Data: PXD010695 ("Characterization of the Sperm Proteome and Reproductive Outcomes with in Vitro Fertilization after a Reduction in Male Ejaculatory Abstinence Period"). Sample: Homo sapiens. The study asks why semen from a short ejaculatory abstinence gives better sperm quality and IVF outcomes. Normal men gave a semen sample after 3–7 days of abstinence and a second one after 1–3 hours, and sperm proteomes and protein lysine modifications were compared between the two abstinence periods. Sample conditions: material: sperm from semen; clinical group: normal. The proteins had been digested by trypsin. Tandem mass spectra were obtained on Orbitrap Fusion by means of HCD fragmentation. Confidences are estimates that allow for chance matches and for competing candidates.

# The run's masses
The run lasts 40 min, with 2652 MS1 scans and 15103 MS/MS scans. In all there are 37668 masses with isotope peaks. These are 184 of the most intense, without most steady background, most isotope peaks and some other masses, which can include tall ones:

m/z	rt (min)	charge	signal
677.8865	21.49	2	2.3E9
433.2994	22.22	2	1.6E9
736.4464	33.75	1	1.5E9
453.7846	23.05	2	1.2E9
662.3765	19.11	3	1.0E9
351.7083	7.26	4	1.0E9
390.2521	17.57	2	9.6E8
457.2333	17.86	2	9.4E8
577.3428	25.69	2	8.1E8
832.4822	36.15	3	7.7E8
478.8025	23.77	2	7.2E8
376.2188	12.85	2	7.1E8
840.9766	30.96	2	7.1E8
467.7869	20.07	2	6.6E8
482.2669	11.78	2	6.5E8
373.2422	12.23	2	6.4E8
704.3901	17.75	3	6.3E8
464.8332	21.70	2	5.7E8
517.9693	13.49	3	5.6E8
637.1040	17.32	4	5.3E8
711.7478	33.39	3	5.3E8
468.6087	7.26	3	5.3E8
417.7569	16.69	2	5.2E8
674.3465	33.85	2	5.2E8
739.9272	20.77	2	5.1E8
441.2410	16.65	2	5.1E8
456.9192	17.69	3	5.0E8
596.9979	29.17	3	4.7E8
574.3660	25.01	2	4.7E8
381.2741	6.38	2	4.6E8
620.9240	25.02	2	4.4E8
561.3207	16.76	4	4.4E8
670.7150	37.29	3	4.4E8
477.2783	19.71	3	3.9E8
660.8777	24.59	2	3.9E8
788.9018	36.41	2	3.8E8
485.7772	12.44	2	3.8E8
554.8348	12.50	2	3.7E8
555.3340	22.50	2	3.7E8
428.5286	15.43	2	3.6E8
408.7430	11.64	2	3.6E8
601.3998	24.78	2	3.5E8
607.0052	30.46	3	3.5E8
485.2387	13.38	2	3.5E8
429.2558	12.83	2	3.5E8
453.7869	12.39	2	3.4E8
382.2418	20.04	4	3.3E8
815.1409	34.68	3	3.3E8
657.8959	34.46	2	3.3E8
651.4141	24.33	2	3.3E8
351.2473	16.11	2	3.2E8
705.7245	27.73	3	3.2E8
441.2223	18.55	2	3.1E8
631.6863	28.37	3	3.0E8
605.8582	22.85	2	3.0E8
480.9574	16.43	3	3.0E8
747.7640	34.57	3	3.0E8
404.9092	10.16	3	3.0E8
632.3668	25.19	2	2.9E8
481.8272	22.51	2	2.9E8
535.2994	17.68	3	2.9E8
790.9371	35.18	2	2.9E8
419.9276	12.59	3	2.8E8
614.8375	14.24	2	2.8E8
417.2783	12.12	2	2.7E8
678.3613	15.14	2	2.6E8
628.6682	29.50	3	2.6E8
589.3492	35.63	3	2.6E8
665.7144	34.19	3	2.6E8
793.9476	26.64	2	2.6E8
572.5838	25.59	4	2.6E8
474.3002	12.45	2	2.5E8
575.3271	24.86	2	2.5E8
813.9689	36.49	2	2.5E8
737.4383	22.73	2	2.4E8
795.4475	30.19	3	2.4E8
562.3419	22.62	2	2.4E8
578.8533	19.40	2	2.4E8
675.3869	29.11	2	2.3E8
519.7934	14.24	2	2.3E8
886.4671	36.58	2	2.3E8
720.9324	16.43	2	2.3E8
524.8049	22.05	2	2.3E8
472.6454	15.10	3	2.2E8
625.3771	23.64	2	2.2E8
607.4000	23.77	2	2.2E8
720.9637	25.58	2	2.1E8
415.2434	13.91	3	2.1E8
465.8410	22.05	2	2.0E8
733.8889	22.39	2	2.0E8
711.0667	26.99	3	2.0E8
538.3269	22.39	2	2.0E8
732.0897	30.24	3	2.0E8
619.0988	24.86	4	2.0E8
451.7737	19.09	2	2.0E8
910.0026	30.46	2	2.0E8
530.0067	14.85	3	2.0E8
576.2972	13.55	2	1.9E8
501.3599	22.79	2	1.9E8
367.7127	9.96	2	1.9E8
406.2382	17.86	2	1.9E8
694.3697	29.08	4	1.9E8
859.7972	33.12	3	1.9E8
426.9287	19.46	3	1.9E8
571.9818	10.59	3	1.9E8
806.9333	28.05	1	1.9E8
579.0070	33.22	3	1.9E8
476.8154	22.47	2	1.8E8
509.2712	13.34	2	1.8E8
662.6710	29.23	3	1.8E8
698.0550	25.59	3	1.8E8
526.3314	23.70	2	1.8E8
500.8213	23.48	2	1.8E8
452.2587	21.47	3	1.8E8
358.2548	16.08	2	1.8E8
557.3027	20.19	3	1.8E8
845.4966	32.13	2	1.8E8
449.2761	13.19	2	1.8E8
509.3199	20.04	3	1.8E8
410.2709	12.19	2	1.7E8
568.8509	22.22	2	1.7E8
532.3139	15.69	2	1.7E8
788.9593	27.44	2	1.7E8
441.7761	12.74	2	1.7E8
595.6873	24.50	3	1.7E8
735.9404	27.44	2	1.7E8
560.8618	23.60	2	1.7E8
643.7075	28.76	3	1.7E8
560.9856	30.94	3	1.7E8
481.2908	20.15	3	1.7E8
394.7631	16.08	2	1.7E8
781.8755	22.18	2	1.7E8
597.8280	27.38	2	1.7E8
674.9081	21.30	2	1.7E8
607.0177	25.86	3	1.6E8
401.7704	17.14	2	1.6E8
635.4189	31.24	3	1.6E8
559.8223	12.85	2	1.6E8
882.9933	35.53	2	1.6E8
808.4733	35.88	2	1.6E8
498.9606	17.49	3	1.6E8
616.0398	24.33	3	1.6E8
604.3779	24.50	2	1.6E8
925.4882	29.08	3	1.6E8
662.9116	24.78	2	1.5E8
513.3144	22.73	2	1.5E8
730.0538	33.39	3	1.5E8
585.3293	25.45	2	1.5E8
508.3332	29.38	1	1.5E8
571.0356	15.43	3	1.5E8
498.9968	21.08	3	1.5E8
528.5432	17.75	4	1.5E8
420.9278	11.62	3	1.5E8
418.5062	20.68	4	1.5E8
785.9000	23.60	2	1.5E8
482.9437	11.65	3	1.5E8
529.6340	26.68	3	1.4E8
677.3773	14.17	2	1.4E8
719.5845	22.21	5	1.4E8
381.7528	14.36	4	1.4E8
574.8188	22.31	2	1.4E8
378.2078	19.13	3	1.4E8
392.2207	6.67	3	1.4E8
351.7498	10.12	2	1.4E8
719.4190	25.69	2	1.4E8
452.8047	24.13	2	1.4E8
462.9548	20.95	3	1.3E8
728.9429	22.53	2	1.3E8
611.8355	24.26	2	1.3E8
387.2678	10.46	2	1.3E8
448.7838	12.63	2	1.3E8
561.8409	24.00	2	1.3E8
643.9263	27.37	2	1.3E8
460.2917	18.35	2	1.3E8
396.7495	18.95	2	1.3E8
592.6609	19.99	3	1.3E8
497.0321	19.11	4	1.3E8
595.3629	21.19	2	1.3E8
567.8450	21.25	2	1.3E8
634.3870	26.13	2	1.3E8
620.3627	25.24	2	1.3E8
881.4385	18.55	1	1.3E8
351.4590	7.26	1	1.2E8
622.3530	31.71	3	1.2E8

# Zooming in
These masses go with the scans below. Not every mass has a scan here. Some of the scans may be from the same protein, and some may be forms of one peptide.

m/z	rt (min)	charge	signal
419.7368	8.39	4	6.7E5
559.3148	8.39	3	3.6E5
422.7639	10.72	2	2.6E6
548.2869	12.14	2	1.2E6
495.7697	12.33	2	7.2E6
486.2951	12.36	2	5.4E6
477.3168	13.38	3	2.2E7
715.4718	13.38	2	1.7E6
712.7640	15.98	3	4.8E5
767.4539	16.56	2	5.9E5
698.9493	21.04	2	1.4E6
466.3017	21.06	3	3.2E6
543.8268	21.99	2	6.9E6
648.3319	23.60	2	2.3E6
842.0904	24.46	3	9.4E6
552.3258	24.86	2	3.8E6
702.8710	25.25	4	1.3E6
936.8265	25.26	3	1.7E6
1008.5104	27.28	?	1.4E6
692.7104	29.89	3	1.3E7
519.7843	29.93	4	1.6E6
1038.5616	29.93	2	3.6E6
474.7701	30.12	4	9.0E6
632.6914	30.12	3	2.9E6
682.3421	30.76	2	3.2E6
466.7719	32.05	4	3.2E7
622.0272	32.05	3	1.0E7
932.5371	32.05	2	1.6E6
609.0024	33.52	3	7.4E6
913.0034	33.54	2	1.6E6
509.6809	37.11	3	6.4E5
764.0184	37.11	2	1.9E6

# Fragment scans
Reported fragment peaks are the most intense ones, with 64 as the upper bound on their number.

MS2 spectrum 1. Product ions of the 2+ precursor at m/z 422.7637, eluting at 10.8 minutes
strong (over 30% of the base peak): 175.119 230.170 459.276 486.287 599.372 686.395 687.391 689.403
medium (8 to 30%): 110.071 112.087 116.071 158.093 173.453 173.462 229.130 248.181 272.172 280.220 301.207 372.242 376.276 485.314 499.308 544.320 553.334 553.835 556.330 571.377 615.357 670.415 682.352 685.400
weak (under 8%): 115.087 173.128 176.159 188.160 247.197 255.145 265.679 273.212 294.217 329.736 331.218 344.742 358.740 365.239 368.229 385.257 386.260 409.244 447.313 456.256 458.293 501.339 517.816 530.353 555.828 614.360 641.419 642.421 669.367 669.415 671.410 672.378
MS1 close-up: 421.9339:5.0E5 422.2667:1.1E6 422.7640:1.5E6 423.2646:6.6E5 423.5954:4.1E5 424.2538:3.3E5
Hits:
- (+229.16)-AGGALAR - leaning
Interpreted peaks: imm R-17 at 112.087, y1-17 at 158.093, y1 at 175.119, y2-17 at 229.130, tag ion at 230.170, a1 at 273.212, b1 at 301.207, a4 at 458.293, b4 at 486.287, y6 at 544.320, a5 at 571.377, b5 at 599.372, b6 at 670.415

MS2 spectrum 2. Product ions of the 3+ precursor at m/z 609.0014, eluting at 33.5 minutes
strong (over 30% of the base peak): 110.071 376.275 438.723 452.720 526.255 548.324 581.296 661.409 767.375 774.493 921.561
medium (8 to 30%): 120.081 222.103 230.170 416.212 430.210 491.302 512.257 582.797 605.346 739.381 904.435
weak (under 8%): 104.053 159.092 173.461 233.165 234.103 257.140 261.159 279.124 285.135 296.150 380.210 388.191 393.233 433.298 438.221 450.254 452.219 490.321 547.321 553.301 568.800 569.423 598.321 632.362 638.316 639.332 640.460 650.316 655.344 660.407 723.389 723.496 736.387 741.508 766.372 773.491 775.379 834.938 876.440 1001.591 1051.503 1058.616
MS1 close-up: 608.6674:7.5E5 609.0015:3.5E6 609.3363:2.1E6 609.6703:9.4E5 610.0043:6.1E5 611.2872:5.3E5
Hits:
- (+229.16)-YGMWHFLLGDK(+229.16) - confident
Interpreted peaks: imm M at 104.053, imm H at 110.071, imm F at 120.081, imm W at 159.092, tag ion at 230.170, internal-FL-28 at 233.165, internal-HF-28 at 257.140, internal-FL at 261.159, internal-HF at 285.135, y1 at 376.275, b1 at 393.233, b2 at 450.254, b5(2+) at 452.720, y2 at 491.302, b6(2+) at 526.255, y3 at 548.324, a3 at 553.301, b3 at 581.296, b7(2+) at 582.797, y4 at 661.409, a4 at 739.381, b4 at 767.375, y5 at 774.493, a5 at 876.440, b5 at 904.435, y6 at 921.561, b6 at 1051.503, y7 at 1058.616

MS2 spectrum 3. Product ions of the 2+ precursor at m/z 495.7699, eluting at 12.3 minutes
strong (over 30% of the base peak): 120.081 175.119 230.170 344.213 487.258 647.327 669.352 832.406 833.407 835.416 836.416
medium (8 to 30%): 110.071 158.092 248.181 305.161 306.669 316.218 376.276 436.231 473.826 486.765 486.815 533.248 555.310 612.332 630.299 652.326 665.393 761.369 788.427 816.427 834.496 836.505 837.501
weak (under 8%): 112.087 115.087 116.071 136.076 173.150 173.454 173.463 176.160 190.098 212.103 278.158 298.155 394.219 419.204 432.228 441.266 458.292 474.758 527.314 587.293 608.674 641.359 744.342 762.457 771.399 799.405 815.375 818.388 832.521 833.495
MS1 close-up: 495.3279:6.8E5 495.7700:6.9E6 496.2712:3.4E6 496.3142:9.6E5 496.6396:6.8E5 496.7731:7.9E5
Hits:
- (+229.16)-NPNGGFR - confident
Interpreted peaks: imm R-17 at 112.087, imm F at 120.081, y1-17 at 158.092, y1 at 175.119, internal-PN at 212.103, tag ion at 230.170, y2-17 at 305.161, a1 at 316.218, b1 at 344.213, y4-17 at 419.204, y4 at 436.231, b2 at 441.266, prec-18(2+) at 486.765, prec-17(2+) at 487.258, a3 at 527.314, y5-17 at 533.248, b3 at 555.310, b4 at 612.332, y6-17 at 630.299, a5 at 641.359, y6 at 647.327, b5-17 at 652.326, b5 at 669.352, a6 at 788.427, b6 at 816.427

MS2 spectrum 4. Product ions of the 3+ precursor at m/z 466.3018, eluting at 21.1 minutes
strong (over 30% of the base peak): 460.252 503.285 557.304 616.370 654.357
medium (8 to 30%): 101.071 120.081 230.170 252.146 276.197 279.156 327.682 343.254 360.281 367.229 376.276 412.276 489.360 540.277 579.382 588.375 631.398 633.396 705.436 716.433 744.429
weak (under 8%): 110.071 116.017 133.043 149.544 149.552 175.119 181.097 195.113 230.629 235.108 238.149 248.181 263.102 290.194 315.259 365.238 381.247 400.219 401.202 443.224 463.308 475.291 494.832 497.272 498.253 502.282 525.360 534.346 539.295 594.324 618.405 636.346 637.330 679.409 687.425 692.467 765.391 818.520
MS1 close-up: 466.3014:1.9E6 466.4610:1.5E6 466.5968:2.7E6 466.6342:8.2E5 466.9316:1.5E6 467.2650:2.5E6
Hits:
- (+229.16)-HVILSEIK(+229.16) - confident
Interpreted peaks: imm H at 110.071, tag ion at 230.170, b3(2+) at 290.194, b1 at 367.229, y1 at 376.276, b5-18(2+) at 381.247, y2 at 489.360, b3 at 579.382, y3 at 618.405, y4-18 at 687.425, b4 at 692.467, y4 at 705.436, y5 at 818.520
Another precursor seems to contribute: (+229.16)-IC(+57.02)LQPPPTSR (3+, m/z 466.60): y1 at 175.119, y4 at 460.252, b2 at 503.285, y5 at 557.304, b3 at 616.370, y6 at 654.357, b4 at 744.429

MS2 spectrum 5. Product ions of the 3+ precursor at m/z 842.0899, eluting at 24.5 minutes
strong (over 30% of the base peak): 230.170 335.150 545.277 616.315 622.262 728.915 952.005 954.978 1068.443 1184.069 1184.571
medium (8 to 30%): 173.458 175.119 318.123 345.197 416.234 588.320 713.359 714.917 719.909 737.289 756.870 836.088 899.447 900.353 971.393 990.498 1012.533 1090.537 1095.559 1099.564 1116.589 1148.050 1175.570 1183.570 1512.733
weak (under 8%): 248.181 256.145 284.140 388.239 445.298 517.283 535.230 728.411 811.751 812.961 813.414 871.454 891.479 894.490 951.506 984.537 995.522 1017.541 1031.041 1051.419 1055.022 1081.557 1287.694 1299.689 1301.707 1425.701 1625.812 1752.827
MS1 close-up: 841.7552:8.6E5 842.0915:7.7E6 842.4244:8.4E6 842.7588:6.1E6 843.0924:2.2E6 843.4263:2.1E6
Hits:
- (+229.16)-DAEAPWLSK(+229.16)PAYDSAEC(+57.02)R - confident
Interpreted peaks: y1 at 175.119, tag ion at 230.170, internal-PW-28 at 256.145, internal-PW at 284.140, y2-17 at 318.123, y2 at 335.150, b1 at 345.197, a2 at 388.239, b2 at 416.234, internal-SK(+229.16) at 445.298, a3 at 517.283, y4 at 535.230, b3 at 545.277, a4 at 588.320, b4 at 616.315, y5 at 622.262, b9-18(2+) at 719.909, b9(2+) at 728.915, y6 at 737.289, y11(2+) at 756.870, b11(2+) at 812.961, y12(2+) at 813.414, prec-18(3+) at 836.088, a6 at 871.454, b12(2+) at 894.490, b6 at 899.447, y7 at 900.353, b13(2+) at 952.005, y14(2+) at 954.978, y8 at 971.393, a7 at 984.537, y15(2+) at 990.498, b14(2+) at 995.522, b7 at 1012.533, b15(2+) at 1031.041, y9-17 at 1051.419, y16(2+) at 1055.022, y9 at 1068.443, b8-18 at 1081.557, y17(2+) at 1090.537, b16(2+) at 1095.559, b8 at 1099.564, b17(2+) at 1175.570, y10 at 1425.701, y11 at 1512.733, y12 at 1625.812

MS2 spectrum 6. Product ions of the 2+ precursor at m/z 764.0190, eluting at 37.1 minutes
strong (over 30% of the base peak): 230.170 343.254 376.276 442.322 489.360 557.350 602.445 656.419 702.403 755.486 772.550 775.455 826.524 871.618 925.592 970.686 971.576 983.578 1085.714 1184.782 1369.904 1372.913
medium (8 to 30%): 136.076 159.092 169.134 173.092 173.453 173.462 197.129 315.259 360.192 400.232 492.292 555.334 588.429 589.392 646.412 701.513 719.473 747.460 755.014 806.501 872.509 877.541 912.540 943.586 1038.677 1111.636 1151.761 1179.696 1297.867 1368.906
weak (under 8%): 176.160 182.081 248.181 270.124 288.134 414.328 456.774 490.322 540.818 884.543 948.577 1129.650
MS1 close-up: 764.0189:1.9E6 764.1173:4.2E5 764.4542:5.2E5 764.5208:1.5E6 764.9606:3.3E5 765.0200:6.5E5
Hits:
- (+229.16)-LVDVVAVILK(+229.16) - confident
Interpreted peaks: tag ion at 230.170, a1 at 315.259, b1 at 343.254, y1 at 376.276, a2 at 414.328, b2 at 442.322, y2 at 489.360, b3 at 557.350, y3 at 602.445, b4 at 656.419, y4 at 701.513, prec-18(2+) at 755.014, b5 at 755.486, y5 at 772.550, b6 at 826.524, y6 at 871.618, b7 at 925.592, y7 at 970.686, b8 at 1038.677, y8 at 1085.714, b9 at 1151.761, y9 at 1184.782

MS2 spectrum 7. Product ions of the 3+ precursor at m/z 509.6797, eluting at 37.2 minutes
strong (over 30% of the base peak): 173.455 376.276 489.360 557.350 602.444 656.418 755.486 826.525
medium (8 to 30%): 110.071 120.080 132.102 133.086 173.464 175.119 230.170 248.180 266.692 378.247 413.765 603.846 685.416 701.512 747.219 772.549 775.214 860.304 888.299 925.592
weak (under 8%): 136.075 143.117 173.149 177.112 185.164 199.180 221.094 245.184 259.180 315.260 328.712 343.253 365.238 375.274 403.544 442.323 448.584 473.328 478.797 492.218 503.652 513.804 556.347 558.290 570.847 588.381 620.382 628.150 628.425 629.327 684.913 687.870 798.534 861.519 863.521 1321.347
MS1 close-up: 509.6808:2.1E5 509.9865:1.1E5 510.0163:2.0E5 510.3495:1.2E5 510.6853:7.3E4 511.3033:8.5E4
Same neutral mass as scan 6, at another charge and at about the same time. The peaks in common include scan 6's b5, b6, b7, y1, y2, y3, y4 and y5.
Hits:
- (+229.16)-LVDVVAVILK(+229.16) - confident
Interpreted peaks: tag ion at 230.170, y2(2+) at 245.184, a1 at 315.260, b1 at 343.253, y1 at 376.276, b2 at 442.323, y2 at 489.360, b3 at 557.350, y3 at 602.444, a4 at 628.425, b4 at 656.418, y4 at 701.512, b5 at 755.486, y5 at 772.549, a6 at 798.534, b6 at 826.525, b7 at 925.592

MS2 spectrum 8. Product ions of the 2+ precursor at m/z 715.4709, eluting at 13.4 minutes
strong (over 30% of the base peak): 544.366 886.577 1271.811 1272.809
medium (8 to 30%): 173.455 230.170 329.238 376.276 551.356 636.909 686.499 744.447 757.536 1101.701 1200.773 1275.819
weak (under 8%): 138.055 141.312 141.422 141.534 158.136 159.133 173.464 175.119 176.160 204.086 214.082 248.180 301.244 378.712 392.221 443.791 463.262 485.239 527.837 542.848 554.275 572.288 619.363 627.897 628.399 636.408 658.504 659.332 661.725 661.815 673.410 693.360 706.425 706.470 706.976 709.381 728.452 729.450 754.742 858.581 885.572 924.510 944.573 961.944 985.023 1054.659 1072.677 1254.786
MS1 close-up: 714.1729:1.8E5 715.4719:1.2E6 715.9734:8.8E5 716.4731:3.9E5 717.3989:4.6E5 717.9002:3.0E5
Hits:
- (+229.16)-VK(+229.16)AEPAK(+229.16) - confident
Interpreted peaks: tag ion at 230.170, a1 at 301.244, b1 at 329.238, y1 at 376.276, b4(2+) at 443.791, b6(2+) at 527.837, y6-17(2+) at 542.848, y3 at 544.366, y6(2+) at 551.356, a2 at 658.504, y4 at 673.410, b2 at 686.499, prec-18(2+) at 706.470, y5 at 744.447, b3 at 757.536, a4 at 858.581, b4 at 886.577, b6 at 1054.659, y6 at 1101.701

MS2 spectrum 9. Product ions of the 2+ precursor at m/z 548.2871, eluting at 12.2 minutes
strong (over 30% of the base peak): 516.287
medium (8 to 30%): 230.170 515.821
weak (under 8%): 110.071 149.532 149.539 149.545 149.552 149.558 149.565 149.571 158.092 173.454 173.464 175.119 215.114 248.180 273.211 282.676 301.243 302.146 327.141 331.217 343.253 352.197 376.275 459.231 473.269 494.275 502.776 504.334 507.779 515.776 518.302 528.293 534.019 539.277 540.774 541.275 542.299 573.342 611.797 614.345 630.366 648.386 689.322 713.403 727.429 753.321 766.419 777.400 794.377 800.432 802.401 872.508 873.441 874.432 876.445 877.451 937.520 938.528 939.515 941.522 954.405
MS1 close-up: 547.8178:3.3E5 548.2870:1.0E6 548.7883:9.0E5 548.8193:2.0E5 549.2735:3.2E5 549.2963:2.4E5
Hits:
- (+229.16)-LTEGM(+15.99)SGR - fairly confident
Interpreted peaks: y1-17 at 158.092, y1 at 175.119, y2-17 at 215.114, tag ion at 230.170, y3-17 at 302.146, b1 at 343.253, y5-64 at 459.231, prec-64(2+) at 516.287, prec-18(2+) at 539.277, b3 at 573.342, b4 at 630.366, y7-64 at 689.322, b5-64 at 713.403, y7 at 753.321, b5 at 777.400, b6-64 at 800.432

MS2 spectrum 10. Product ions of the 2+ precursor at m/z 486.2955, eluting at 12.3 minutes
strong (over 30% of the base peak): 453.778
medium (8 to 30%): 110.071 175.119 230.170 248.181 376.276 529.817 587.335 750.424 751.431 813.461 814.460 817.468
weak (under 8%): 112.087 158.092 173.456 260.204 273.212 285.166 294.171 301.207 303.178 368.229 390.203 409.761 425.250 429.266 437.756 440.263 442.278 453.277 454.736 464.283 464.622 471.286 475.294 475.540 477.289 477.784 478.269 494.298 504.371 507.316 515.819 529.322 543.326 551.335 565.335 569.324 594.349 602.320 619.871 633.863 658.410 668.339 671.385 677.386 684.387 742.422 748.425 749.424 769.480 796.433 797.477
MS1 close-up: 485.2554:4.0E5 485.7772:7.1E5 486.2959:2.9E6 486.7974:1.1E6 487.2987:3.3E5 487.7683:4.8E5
Hits:
- (+229.16)-AQTGPLR - confident
Interpreted peaks: imm R-17 at 112.087, y1-17 at 158.092, y1 at 175.119, tag ion at 230.170, a1 at 273.212, b1 at 301.207, y3-17 at 368.229, y4-17 at 425.250, b2 at 429.266, y4 at 442.278, prec-18(2+) at 477.289, prec-17(2+) at 477.784, y5 at 543.326, b4-18 at 569.324, b4 at 587.335, y6 at 671.385, b5 at 684.387, a6 at 769.480, b6 at 797.477

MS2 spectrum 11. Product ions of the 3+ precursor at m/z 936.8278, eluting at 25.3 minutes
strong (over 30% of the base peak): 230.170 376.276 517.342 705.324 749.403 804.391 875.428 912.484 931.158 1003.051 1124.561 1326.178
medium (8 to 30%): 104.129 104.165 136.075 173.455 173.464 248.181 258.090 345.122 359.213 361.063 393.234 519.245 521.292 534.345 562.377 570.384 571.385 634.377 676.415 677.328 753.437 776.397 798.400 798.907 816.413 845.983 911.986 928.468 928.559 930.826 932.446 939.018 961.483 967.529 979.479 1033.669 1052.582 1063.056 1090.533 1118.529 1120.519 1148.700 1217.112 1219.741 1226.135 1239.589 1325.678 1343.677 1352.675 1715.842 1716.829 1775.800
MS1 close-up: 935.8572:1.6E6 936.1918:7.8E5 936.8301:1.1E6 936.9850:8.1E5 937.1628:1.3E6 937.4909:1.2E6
Hits:
- (+229.16)-EC(+57.02)WVAGWGQTNAADK(+229.16)NSVK(+229.16) - confident
Interpreted peaks: tag ion at 230.170, b1 at 359.213, y1 at 376.276, y5(2+) at 517.342, b2 at 519.245, y3 at 562.377, y4 at 676.415, a3 at 677.328, b3 at 705.324, y10(2+) at 753.437, a4 at 776.397, b4 at 804.391, y12(2+) at 845.983, b5 at 875.428, prec-18(3+) at 930.826, prec-17(3+) at 931.158, b6 at 932.446, y13(2+) at 939.018, y14(2+) at 967.529, y15(2+) at 1003.051, y5 at 1033.669, y16(2+) at 1052.582, a7 at 1090.533, b7 at 1118.529, y6 at 1148.700, b18(2+) at 1217.112, y7 at 1219.741, b14 at 1775.800

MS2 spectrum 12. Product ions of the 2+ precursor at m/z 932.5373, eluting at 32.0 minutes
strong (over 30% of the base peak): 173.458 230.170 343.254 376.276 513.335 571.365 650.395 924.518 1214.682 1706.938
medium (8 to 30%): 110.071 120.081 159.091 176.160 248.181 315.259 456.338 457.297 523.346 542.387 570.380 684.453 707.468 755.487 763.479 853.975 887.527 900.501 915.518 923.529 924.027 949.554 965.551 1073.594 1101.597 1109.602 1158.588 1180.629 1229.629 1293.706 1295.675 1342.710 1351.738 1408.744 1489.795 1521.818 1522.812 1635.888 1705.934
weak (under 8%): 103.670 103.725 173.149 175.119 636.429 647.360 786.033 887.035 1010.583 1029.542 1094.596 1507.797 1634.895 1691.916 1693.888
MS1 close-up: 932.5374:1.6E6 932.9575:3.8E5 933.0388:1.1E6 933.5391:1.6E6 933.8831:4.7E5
Hits:
- (+229.16)-LLDIAC(+57.02)WIHHK(+229.16) - confident
Interpreted peaks: imm H at 110.071, imm W at 159.091, tag ion at 230.170, a1 at 315.259, b1 at 343.254, y1 at 376.276, b2 at 456.338, y2 at 513.335, b3 at 571.365, y8(2+) at 647.360, y3 at 650.395, b4 at 684.453, b5 at 755.487, y4 at 763.479, a6 at 887.527, b6 at 915.518, prec-18(2+) at 923.529, prec-17(2+) at 924.027, y5 at 949.554, b7 at 1101.597, y7 at 1180.629, b8 at 1214.682, y8 at 1293.706, b9 at 1351.738, y9 at 1408.744, y10 at 1521.818, y10 13C at 1522.812
Another precursor seems to contribute: (+229.16)-INLNSEEEALFK(+229.16) (2+, m/z 933.02): b2 at 457.297, y2 at 523.346, b3 at 570.380, y3 at 636.429, y4 at 707.468, b6 at 900.501, y6 at 965.551, b7 at 1029.542, y7 at 1094.596, b8 at 1158.588, b9 at 1229.629, y9 at 1295.675, b10 at 1342.710

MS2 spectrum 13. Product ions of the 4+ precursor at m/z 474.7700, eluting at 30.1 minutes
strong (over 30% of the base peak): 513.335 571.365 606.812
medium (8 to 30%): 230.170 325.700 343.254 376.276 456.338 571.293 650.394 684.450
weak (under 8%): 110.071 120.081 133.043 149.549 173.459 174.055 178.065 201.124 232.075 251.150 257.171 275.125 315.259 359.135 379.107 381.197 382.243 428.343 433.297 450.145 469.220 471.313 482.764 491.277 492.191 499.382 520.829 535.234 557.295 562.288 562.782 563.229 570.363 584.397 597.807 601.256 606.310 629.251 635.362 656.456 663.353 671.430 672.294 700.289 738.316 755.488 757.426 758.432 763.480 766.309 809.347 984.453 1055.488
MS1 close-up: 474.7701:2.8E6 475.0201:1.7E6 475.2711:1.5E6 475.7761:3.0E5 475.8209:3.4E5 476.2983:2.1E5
Against scan 12, this peptide measures about 31.99 Da heavier. Recurring here: scan 12's b2, b3, b4, b5, y1, y2, y3 and y4. Shifted by that mass, divided by the ion's charge: that scan's y8(2+) to 663.353.
Hits:
- (+229.16)-LLDIAC(+57.02)W(+31.99)IHHK(+229.16) - fairly confident
Interpreted peaks: imm H at 110.071, imm C(cam) at 133.043, tag ion at 230.170, internal-AC(+57.02) at 232.075, internal-IH at 251.150, y2(2+) at 257.171, internal-HH at 275.125, a1 at 315.259, y3(2+) at 325.700, b1 at 343.254, y1 at 376.276, internal-C(+57.02)W(+31.99) at 379.107, y6(3+) at 381.197, y4(2+) at 382.243, a2 at 428.343, internal-AC(+57.02)W(+31.99) at 450.145, b2 at 456.338, internal-W(+31.99)IH at 469.220, y5-17(2+) at 482.764, y5(2+) at 491.277, internal-C(+57.02)W(+31.99)I at 492.191, y2 at 513.335, y6-17(2+) at 562.782, internal-IAC(+57.02)W(+31.99) at 563.229, y6(2+) at 571.293, b3 at 571.365, y7(2+) at 606.812, internal-C(+57.02)W(+31.99)IH at 629.251, y3 at 650.394, a4 at 656.456, y8(2+) at 663.353, b4 at 684.450, b5 at 755.488, y4 at 763.480

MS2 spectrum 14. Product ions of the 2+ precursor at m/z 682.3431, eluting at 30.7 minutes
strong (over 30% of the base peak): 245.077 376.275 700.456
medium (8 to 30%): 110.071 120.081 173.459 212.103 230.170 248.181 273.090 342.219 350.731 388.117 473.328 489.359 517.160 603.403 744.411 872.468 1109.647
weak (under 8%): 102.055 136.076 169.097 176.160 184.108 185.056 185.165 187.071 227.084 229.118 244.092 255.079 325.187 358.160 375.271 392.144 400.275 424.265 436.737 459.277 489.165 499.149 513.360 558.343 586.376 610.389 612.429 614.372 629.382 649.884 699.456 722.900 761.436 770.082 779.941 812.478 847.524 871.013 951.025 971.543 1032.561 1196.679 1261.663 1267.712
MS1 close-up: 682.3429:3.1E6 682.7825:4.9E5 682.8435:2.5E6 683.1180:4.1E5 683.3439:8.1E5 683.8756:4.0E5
Hits: unknown

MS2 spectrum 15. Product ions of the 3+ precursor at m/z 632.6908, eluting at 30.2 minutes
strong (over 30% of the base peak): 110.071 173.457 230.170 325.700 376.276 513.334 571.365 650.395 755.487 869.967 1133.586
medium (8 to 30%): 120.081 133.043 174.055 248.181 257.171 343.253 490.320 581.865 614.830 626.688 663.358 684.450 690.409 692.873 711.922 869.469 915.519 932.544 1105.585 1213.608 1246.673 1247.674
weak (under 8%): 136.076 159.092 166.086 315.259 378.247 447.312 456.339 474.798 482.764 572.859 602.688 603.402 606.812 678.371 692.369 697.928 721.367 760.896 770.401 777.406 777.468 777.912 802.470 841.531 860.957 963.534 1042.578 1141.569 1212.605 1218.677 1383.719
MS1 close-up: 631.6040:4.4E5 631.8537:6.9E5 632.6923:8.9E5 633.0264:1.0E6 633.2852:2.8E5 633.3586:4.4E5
The same neutral mass as scan 13, at another charge and at about the same time. Recurring here: scan 13's b5, y1, y2, y2(2+), y3, y3(2+), y7(2+) and y8(2+).
Hits:
- (+229.16)-LLDIAC(+57.02)W(+31.99)IHHK(+229.16) - fairly confident
Interpreted peaks: imm H at 110.071, imm C(cam) at 133.043, imm W at 159.092, tag ion at 230.170, y2(2+) at 257.171, a1 at 315.259, y3(2+) at 325.700, b1 at 343.253, y1 at 376.276, b2 at 456.339, y5-17(2+) at 482.764, y2 at 513.334, b3 at 571.365, y7(2+) at 606.812, prec-18(3+) at 626.688, y3 at 650.395, y8(2+) at 663.358, b4 at 684.450, b9(2+) at 692.369, b9(2+) 13C at 692.873, b5 at 755.487, b10(2+) at 760.896, y10(2+) at 777.406, y10(2+) 13C at 777.912, b6 at 915.519, a7 at 1105.585, b7 at 1133.586, y6 at 1141.569, y7 at 1212.605, y7 13C at 1213.608, a8 at 1218.677, b8 at 1246.673, b8 13C at 1247.674, b9 at 1383.719

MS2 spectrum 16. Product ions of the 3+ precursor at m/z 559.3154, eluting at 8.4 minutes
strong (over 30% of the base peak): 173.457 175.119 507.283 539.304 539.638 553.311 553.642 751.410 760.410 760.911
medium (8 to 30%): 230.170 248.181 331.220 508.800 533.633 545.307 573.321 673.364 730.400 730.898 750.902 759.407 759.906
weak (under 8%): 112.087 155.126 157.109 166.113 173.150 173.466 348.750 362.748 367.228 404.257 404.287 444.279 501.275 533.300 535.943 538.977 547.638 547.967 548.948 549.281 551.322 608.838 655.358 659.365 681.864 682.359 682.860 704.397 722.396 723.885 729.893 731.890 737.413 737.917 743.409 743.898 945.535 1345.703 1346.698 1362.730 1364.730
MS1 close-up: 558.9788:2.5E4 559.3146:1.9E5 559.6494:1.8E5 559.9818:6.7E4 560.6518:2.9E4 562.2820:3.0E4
Hits:
- (+229.16)-HK(+229.16)YEEAERR - confident
Interpreted peaks: imm R-17 at 112.087, y1-18 at 157.109, y2(2+) at 166.113, y1 at 175.119, tag ion at 230.170, y2 at 331.220, b2(2+) at 362.748, b1 at 367.228, b3(2+) at 444.279, b4(2+) at 508.800, prec-18(3+) at 553.311, prec-17(3+) at 553.642, b5(2+) at 573.321, b6(2+) at 608.838, y8(2+) at 655.358, b7(2+) at 673.364, b8(2+) at 751.410, b7 at 1345.703

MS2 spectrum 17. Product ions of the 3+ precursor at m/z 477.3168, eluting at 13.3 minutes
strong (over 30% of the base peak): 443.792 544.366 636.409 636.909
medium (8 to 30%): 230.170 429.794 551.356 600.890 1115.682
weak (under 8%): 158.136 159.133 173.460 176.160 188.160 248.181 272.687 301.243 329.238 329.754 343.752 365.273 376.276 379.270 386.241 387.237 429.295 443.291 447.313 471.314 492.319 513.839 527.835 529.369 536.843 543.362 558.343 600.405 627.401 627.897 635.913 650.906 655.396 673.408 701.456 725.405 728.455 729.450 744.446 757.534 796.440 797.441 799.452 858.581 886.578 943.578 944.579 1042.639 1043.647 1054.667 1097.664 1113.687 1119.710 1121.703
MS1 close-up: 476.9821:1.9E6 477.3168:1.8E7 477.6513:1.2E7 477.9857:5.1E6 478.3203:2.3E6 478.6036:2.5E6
The same neutral mass as scan 8, in a different charge state and at about the same time. The peaks in common include that scan's b4(2+), b6, b6(2+), y1, y3, y4, y5 and y6(2+).
Hits:
- (+229.16)-VK(+229.16)AEPAK(+229.16) - confident
Interpreted peaks: tag ion at 230.170, y3(2+) at 272.687, a1 at 301.243, b1 at 329.238, b2(2+) at 343.752, y1 at 376.276, b3(2+) at 379.270, b4(2+) at 443.792, y2 at 447.313, prec-18(3+) at 471.314, b5(2+) at 492.319, b6(2+) at 527.835, y3 at 544.366, y6(2+) at 551.356, internal-K(+229.16)AE at 558.343, y4-18 at 655.396, y4 at 673.408, y5 at 744.446, b3 at 757.534, a4 at 858.581, b4 at 886.578, b6 at 1054.667

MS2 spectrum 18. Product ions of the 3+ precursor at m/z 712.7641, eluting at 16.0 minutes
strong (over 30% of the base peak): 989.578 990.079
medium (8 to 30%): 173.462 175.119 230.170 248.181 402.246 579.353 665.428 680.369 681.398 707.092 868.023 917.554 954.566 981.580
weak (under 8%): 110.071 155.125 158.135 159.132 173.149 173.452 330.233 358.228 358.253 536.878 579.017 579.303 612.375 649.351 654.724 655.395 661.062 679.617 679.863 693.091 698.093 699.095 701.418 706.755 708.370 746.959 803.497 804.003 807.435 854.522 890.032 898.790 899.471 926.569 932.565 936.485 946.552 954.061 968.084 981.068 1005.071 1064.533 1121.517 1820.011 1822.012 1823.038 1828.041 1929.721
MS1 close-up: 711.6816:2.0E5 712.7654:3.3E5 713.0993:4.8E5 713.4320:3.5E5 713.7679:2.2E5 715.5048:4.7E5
Hits:
- (+229.16)-QK(+229.16)K(+229.16)QEYLEVQR - confident
Interpreted peaks: y1 at 175.119, tag ion at 230.170, a1 at 330.233, b1 at 358.228, b2(2+) at 358.253, y3 at 402.246, b3(2+) at 536.878, b5(2+) at 665.428, prec-18(3+) at 706.755, prec-17(3+) at 707.092, b6(2+) at 746.959, b7(2+) at 803.497, b7(2+) 13C at 804.003, y6 at 807.435, b8(2+) at 868.023, y10(2+) at 890.032, b9(2+) at 917.554, y7 at 936.485, b10(2+) at 981.580, y8 at 1064.533

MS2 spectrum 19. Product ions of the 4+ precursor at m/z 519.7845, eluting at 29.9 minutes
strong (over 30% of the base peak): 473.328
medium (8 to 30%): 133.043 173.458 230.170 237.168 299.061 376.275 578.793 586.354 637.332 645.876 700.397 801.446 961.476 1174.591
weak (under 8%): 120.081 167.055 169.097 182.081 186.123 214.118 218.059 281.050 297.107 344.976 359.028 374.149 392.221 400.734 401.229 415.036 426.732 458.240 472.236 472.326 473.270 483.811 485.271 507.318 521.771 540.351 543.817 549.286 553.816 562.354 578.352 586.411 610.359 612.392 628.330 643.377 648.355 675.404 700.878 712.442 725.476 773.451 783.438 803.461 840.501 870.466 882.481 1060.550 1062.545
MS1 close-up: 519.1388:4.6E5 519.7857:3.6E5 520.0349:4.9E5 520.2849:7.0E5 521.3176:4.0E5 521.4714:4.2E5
Hits:
- (+229.16)-WGLGGTC(+57.02)VNVGC(+57.02)IPK(+229.16) - confident
Interpreted peaks: imm C(cam) at 133.043, internal-VN-28 at 186.123, internal-VN at 214.118, internal-GC(+57.02) at 218.059, tag ion at 230.170, y2(2+) at 237.168, internal-C(+57.02)VN at 374.149, y1 at 376.275, b2 at 473.270, y2 at 473.328, b3 at 586.354, y3 at 586.411, b4 at 643.377, b5 at 700.397, a6 at 773.451, b6-18 at 783.438, b6 at 801.446, y5 at 803.461, b7 at 961.476, b8 at 1060.550, b9 at 1174.591

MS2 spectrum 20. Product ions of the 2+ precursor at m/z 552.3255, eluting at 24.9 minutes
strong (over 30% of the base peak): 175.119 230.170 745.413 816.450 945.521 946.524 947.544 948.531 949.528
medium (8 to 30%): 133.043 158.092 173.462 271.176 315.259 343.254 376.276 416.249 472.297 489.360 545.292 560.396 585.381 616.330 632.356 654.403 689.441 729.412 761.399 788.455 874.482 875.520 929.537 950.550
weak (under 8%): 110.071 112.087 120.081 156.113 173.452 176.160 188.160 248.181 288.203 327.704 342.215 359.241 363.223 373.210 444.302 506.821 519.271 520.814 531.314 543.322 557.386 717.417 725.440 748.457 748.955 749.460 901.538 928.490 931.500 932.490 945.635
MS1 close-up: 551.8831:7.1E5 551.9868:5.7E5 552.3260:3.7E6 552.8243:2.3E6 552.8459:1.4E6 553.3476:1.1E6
Hits:
- (+229.16)-LEIC(+57.02)ALR - fairly confident
Interpreted peaks: imm R-17 at 112.087, imm C(cam) at 133.043, y1-17 at 158.092, y1 at 175.119, tag ion at 230.170, y2-17 at 271.176, y2 at 288.203, a1 at 315.259, y3-17 at 342.215, b1 at 343.254, y3 at 359.241, a2 at 444.302, b2 at 472.297, y4 at 519.271, prec-18(2+) at 543.322, a3 at 557.386, b3 at 585.381, y5 at 632.356, a4 at 717.417, b4 at 745.413, y6 at 761.399, a5 at 788.455, b5 at 816.450, a6 at 901.538, b6 at 929.537

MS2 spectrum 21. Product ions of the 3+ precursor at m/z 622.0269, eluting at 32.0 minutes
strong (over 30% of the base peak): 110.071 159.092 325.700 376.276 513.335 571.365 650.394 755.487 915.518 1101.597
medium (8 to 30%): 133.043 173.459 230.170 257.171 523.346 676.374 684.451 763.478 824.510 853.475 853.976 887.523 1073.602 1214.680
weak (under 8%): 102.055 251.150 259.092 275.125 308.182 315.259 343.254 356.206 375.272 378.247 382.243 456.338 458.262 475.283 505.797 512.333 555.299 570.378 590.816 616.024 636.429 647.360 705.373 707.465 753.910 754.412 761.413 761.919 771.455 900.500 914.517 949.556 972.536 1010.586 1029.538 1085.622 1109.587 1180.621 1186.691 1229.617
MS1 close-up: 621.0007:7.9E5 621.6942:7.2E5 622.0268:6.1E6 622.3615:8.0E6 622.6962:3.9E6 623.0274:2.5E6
The same neutral mass as scan 12, at another charge and at about the same time. Recurring here: that scan's b8, y1, y2, y3, y4, y5, y7 and y8(2+).
Hits:
- (+229.16)-LLDIAC(+57.02)WIHHK(+229.16) - confident
Interpreted peaks: imm H at 110.071, imm C(cam) at 133.043, imm W at 159.092, tag ion at 230.170, internal-IH at 251.150, y2(2+) at 257.171, internal-HH at 275.125, a1 at 315.259, y3(2+) at 325.700, b1 at 343.254, y1 at 376.276, y4(2+) at 382.243, b2 at 456.338, y5(2+) at 475.283, y2 at 513.335, y6(2+) at 555.299, b3 at 571.365, y7(2+) at 590.816, prec-18(3+) at 616.024, y8(2+) at 647.360, y3 at 650.394, b9(2+) at 676.374, b4 at 684.451, b5 at 755.487, y10(2+) at 761.413, y10(2+) 13C at 761.919, y4 at 763.478, a6 at 887.523, b6 at 915.518, y5 at 949.556, a7 at 1073.602, b7 at 1101.597, y6 at 1109.587, y7 at 1180.621, a8 at 1186.691, b8 at 1214.680
Another precursor seems to contribute: (+229.16)-INLNSEEEALFK(+229.16) (3+, m/z 622.35): y2 at 523.346, b3 at 570.378, y3 at 636.429, y4 at 707.465, b5 at 771.455, b6 at 900.500, b7 at 1029.538, b9 at 1229.617

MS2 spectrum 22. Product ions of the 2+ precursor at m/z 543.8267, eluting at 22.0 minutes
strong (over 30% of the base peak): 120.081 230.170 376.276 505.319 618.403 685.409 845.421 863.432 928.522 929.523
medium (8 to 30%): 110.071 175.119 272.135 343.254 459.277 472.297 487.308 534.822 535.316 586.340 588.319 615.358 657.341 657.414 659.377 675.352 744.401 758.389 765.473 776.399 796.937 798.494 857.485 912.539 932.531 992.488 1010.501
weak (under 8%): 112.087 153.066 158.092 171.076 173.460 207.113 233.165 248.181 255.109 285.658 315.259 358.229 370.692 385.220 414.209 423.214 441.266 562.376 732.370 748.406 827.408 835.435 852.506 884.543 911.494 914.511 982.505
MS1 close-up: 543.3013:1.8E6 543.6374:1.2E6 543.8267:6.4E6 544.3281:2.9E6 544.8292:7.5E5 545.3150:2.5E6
Hits:
- (+229.16)-LENVLNR - confident
Interpreted peaks: imm R-17 at 112.087, y1-17 at 158.092, y1 at 175.119, tag ion at 230.170, y2-17 at 272.135, a1 at 315.259, b1 at 343.254, y3-17 at 385.220, b2 at 472.297, prec-18(2+) at 534.822, prec-17(2+) at 535.316, b3 at 586.340, y5 at 615.358, a4 at 657.414, b4 at 685.409, y6 at 744.401, b5 at 798.494, a6 at 884.543, b6 at 912.539
Another precursor seems to contribute: (+229.16)-QTESTSFLEK(+229.16) (3+, m/z 543.30): y1 at 376.276, b2 at 459.277, y2 at 505.319, b3 at 588.319, y3 at 618.403, b4 at 675.352, y4 at 765.473, b5 at 776.399, y5 at 852.506, b6 at 863.432, b7 at 1010.501

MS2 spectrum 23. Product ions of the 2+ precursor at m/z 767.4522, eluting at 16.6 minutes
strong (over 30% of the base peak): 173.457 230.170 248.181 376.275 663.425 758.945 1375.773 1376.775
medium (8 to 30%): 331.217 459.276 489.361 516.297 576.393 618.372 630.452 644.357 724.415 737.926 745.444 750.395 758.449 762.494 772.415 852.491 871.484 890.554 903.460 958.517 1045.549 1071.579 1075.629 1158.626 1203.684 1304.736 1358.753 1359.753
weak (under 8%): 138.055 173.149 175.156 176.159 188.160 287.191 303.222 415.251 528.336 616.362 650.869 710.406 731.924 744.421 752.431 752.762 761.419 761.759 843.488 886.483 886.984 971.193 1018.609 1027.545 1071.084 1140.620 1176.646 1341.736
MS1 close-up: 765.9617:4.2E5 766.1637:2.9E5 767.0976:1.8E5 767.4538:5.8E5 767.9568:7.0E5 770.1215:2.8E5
Hits:
- (+229.16)-TQGQQVSSLK(+229.16) - confident
Interpreted peaks: tag ion at 230.170, a1 at 303.222, b1 at 331.217, y1 at 376.275, b2 at 459.276, y2 at 489.361, b3 at 516.297, y3 at 576.393, a4 at 616.362, b4 at 644.357, y4 at 663.425, a5 at 744.421, prec-18(2+) at 758.449, prec-17(2+) at 758.945, y5 at 762.494, b5 at 772.415, a6 at 843.488, b6 at 871.484, y6 at 890.554, b7 at 958.517, y7 at 1018.609, b8-18 at 1027.545, b8 at 1045.549, y8 at 1075.629, b9-18 at 1140.620, b9 at 1158.626, y9 at 1203.684

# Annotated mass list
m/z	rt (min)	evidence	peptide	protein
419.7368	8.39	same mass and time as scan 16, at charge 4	(+229.16)-HK(+229.16)YEEAERR	EEF1D
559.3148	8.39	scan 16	(+229.16)-HK(+229.16)YEEAERR	EEF1D
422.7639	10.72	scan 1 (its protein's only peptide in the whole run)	(+229.16)-AGGALAR (uncertain)	SHISA6, if the peptide is right (rests on one peptide)
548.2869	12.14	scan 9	(+229.16)-LTEGM(+15.99)SGR	ATAD3A (or a close relative)
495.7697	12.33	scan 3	(+229.16)-NPNGGFR	ATP2B4
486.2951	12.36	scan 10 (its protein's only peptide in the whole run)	(+229.16)-AQTGPLR	MDP1 (rests on one peptide)
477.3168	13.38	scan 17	(+229.16)-VK(+229.16)AEPAK(+229.16)	PGK1
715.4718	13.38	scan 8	(+229.16)-VK(+229.16)AEPAK(+229.16)	PGK1
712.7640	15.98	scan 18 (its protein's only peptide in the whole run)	(+229.16)-QK(+229.16)K(+229.16)QEYLEVQR	HGS (rests on one peptide)
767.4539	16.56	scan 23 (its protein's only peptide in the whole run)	(+229.16)-TQGQQVSSLK(+229.16)	EDC3 (rests on one peptide)
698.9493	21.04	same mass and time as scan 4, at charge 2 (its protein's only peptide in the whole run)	(+229.16)-HVILSEIK(+229.16)	TCF25 (rests on one peptide)
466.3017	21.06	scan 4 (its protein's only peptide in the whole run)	(+229.16)-HVILSEIK(+229.16)	TCF25 (rests on one peptide)
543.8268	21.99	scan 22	(+229.16)-LENVLNR	EXOC2
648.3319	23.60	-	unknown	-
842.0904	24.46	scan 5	(+229.16)-DAEAPWLSK(+229.16)PAYDSAEC(+57.02)R	EEF1D
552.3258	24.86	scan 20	(+229.16)-LEIC(+57.02)ALR	EXOC2 (or a close relative)
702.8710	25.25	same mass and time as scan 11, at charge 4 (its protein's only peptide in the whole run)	(+229.16)-EC(+57.02)WVAGWGQTNAADK(+229.16)NSVK(+229.16)	PRSS55 (rests on one peptide)
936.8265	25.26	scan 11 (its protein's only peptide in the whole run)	(+229.16)-EC(+57.02)WVAGWGQTNAADK(+229.16)NSVK(+229.16)	PRSS55 (rests on one peptide)
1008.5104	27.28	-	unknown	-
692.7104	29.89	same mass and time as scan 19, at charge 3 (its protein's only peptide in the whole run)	(+229.16)-WGLGGTC(+57.02)VNVGC(+57.02)IPK(+229.16)	TXNRD2 (or a close relative) (rests on one peptide)
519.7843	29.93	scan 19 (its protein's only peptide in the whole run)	(+229.16)-WGLGGTC(+57.02)VNVGC(+57.02)IPK(+229.16)	TXNRD2 (or a close relative) (rests on one peptide)
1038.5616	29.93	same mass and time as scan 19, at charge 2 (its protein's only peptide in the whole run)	(+229.16)-WGLGGTC(+57.02)VNVGC(+57.02)IPK(+229.16)	TXNRD2 (or a close relative) (rests on one peptide)
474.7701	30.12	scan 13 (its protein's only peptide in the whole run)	(+229.16)-LLDIAC(+57.02)W(+31.99)IHHK(+229.16)	CTSD (rests on one peptide)
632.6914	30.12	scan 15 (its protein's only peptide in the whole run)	(+229.16)-LLDIAC(+57.02)W(+31.99)IHHK(+229.16)	CTSD (rests on one peptide)
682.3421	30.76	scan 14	unknown	-
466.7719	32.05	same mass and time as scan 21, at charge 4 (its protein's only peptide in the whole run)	(+229.16)-LLDIAC(+57.02)WIHHK(+229.16)	CTSD (rests on one peptide)
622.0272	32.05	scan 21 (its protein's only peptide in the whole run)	(+229.16)-LLDIAC(+57.02)WIHHK(+229.16)	CTSD (rests on one peptide)
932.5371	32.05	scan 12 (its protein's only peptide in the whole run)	(+229.16)-LLDIAC(+57.02)WIHHK(+229.16)	CTSD (rests on one peptide)
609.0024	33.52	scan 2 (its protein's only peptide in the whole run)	(+229.16)-YGMWHFLLGDK(+229.16)	NDUFA10 (rests on one peptide)
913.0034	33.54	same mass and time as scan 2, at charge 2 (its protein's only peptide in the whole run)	(+229.16)-YGMWHFLLGDK(+229.16)	NDUFA10 (rests on one peptide)
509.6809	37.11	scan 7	(+229.16)-LVDVVAVILK(+229.16)	TBCD
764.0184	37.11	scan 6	(+229.16)-LVDVVAVILK(+229.16)	TBCD

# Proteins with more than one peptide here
- Scans 5 and 16: 2 peptides of Isoform 2 of Elongation factor 1-delta (EEF1D, P29692-2). These scans cover residues 18-26 and 311-328 of its 647 residues.
- Scans 20 and 22: 2 peptides of Exocyst complex component 2 (EXOC2, Q96KP1). These scans cover residues 242-248 and 856-862 of its 924 residues. 1 of the peptides could also come from a close relative.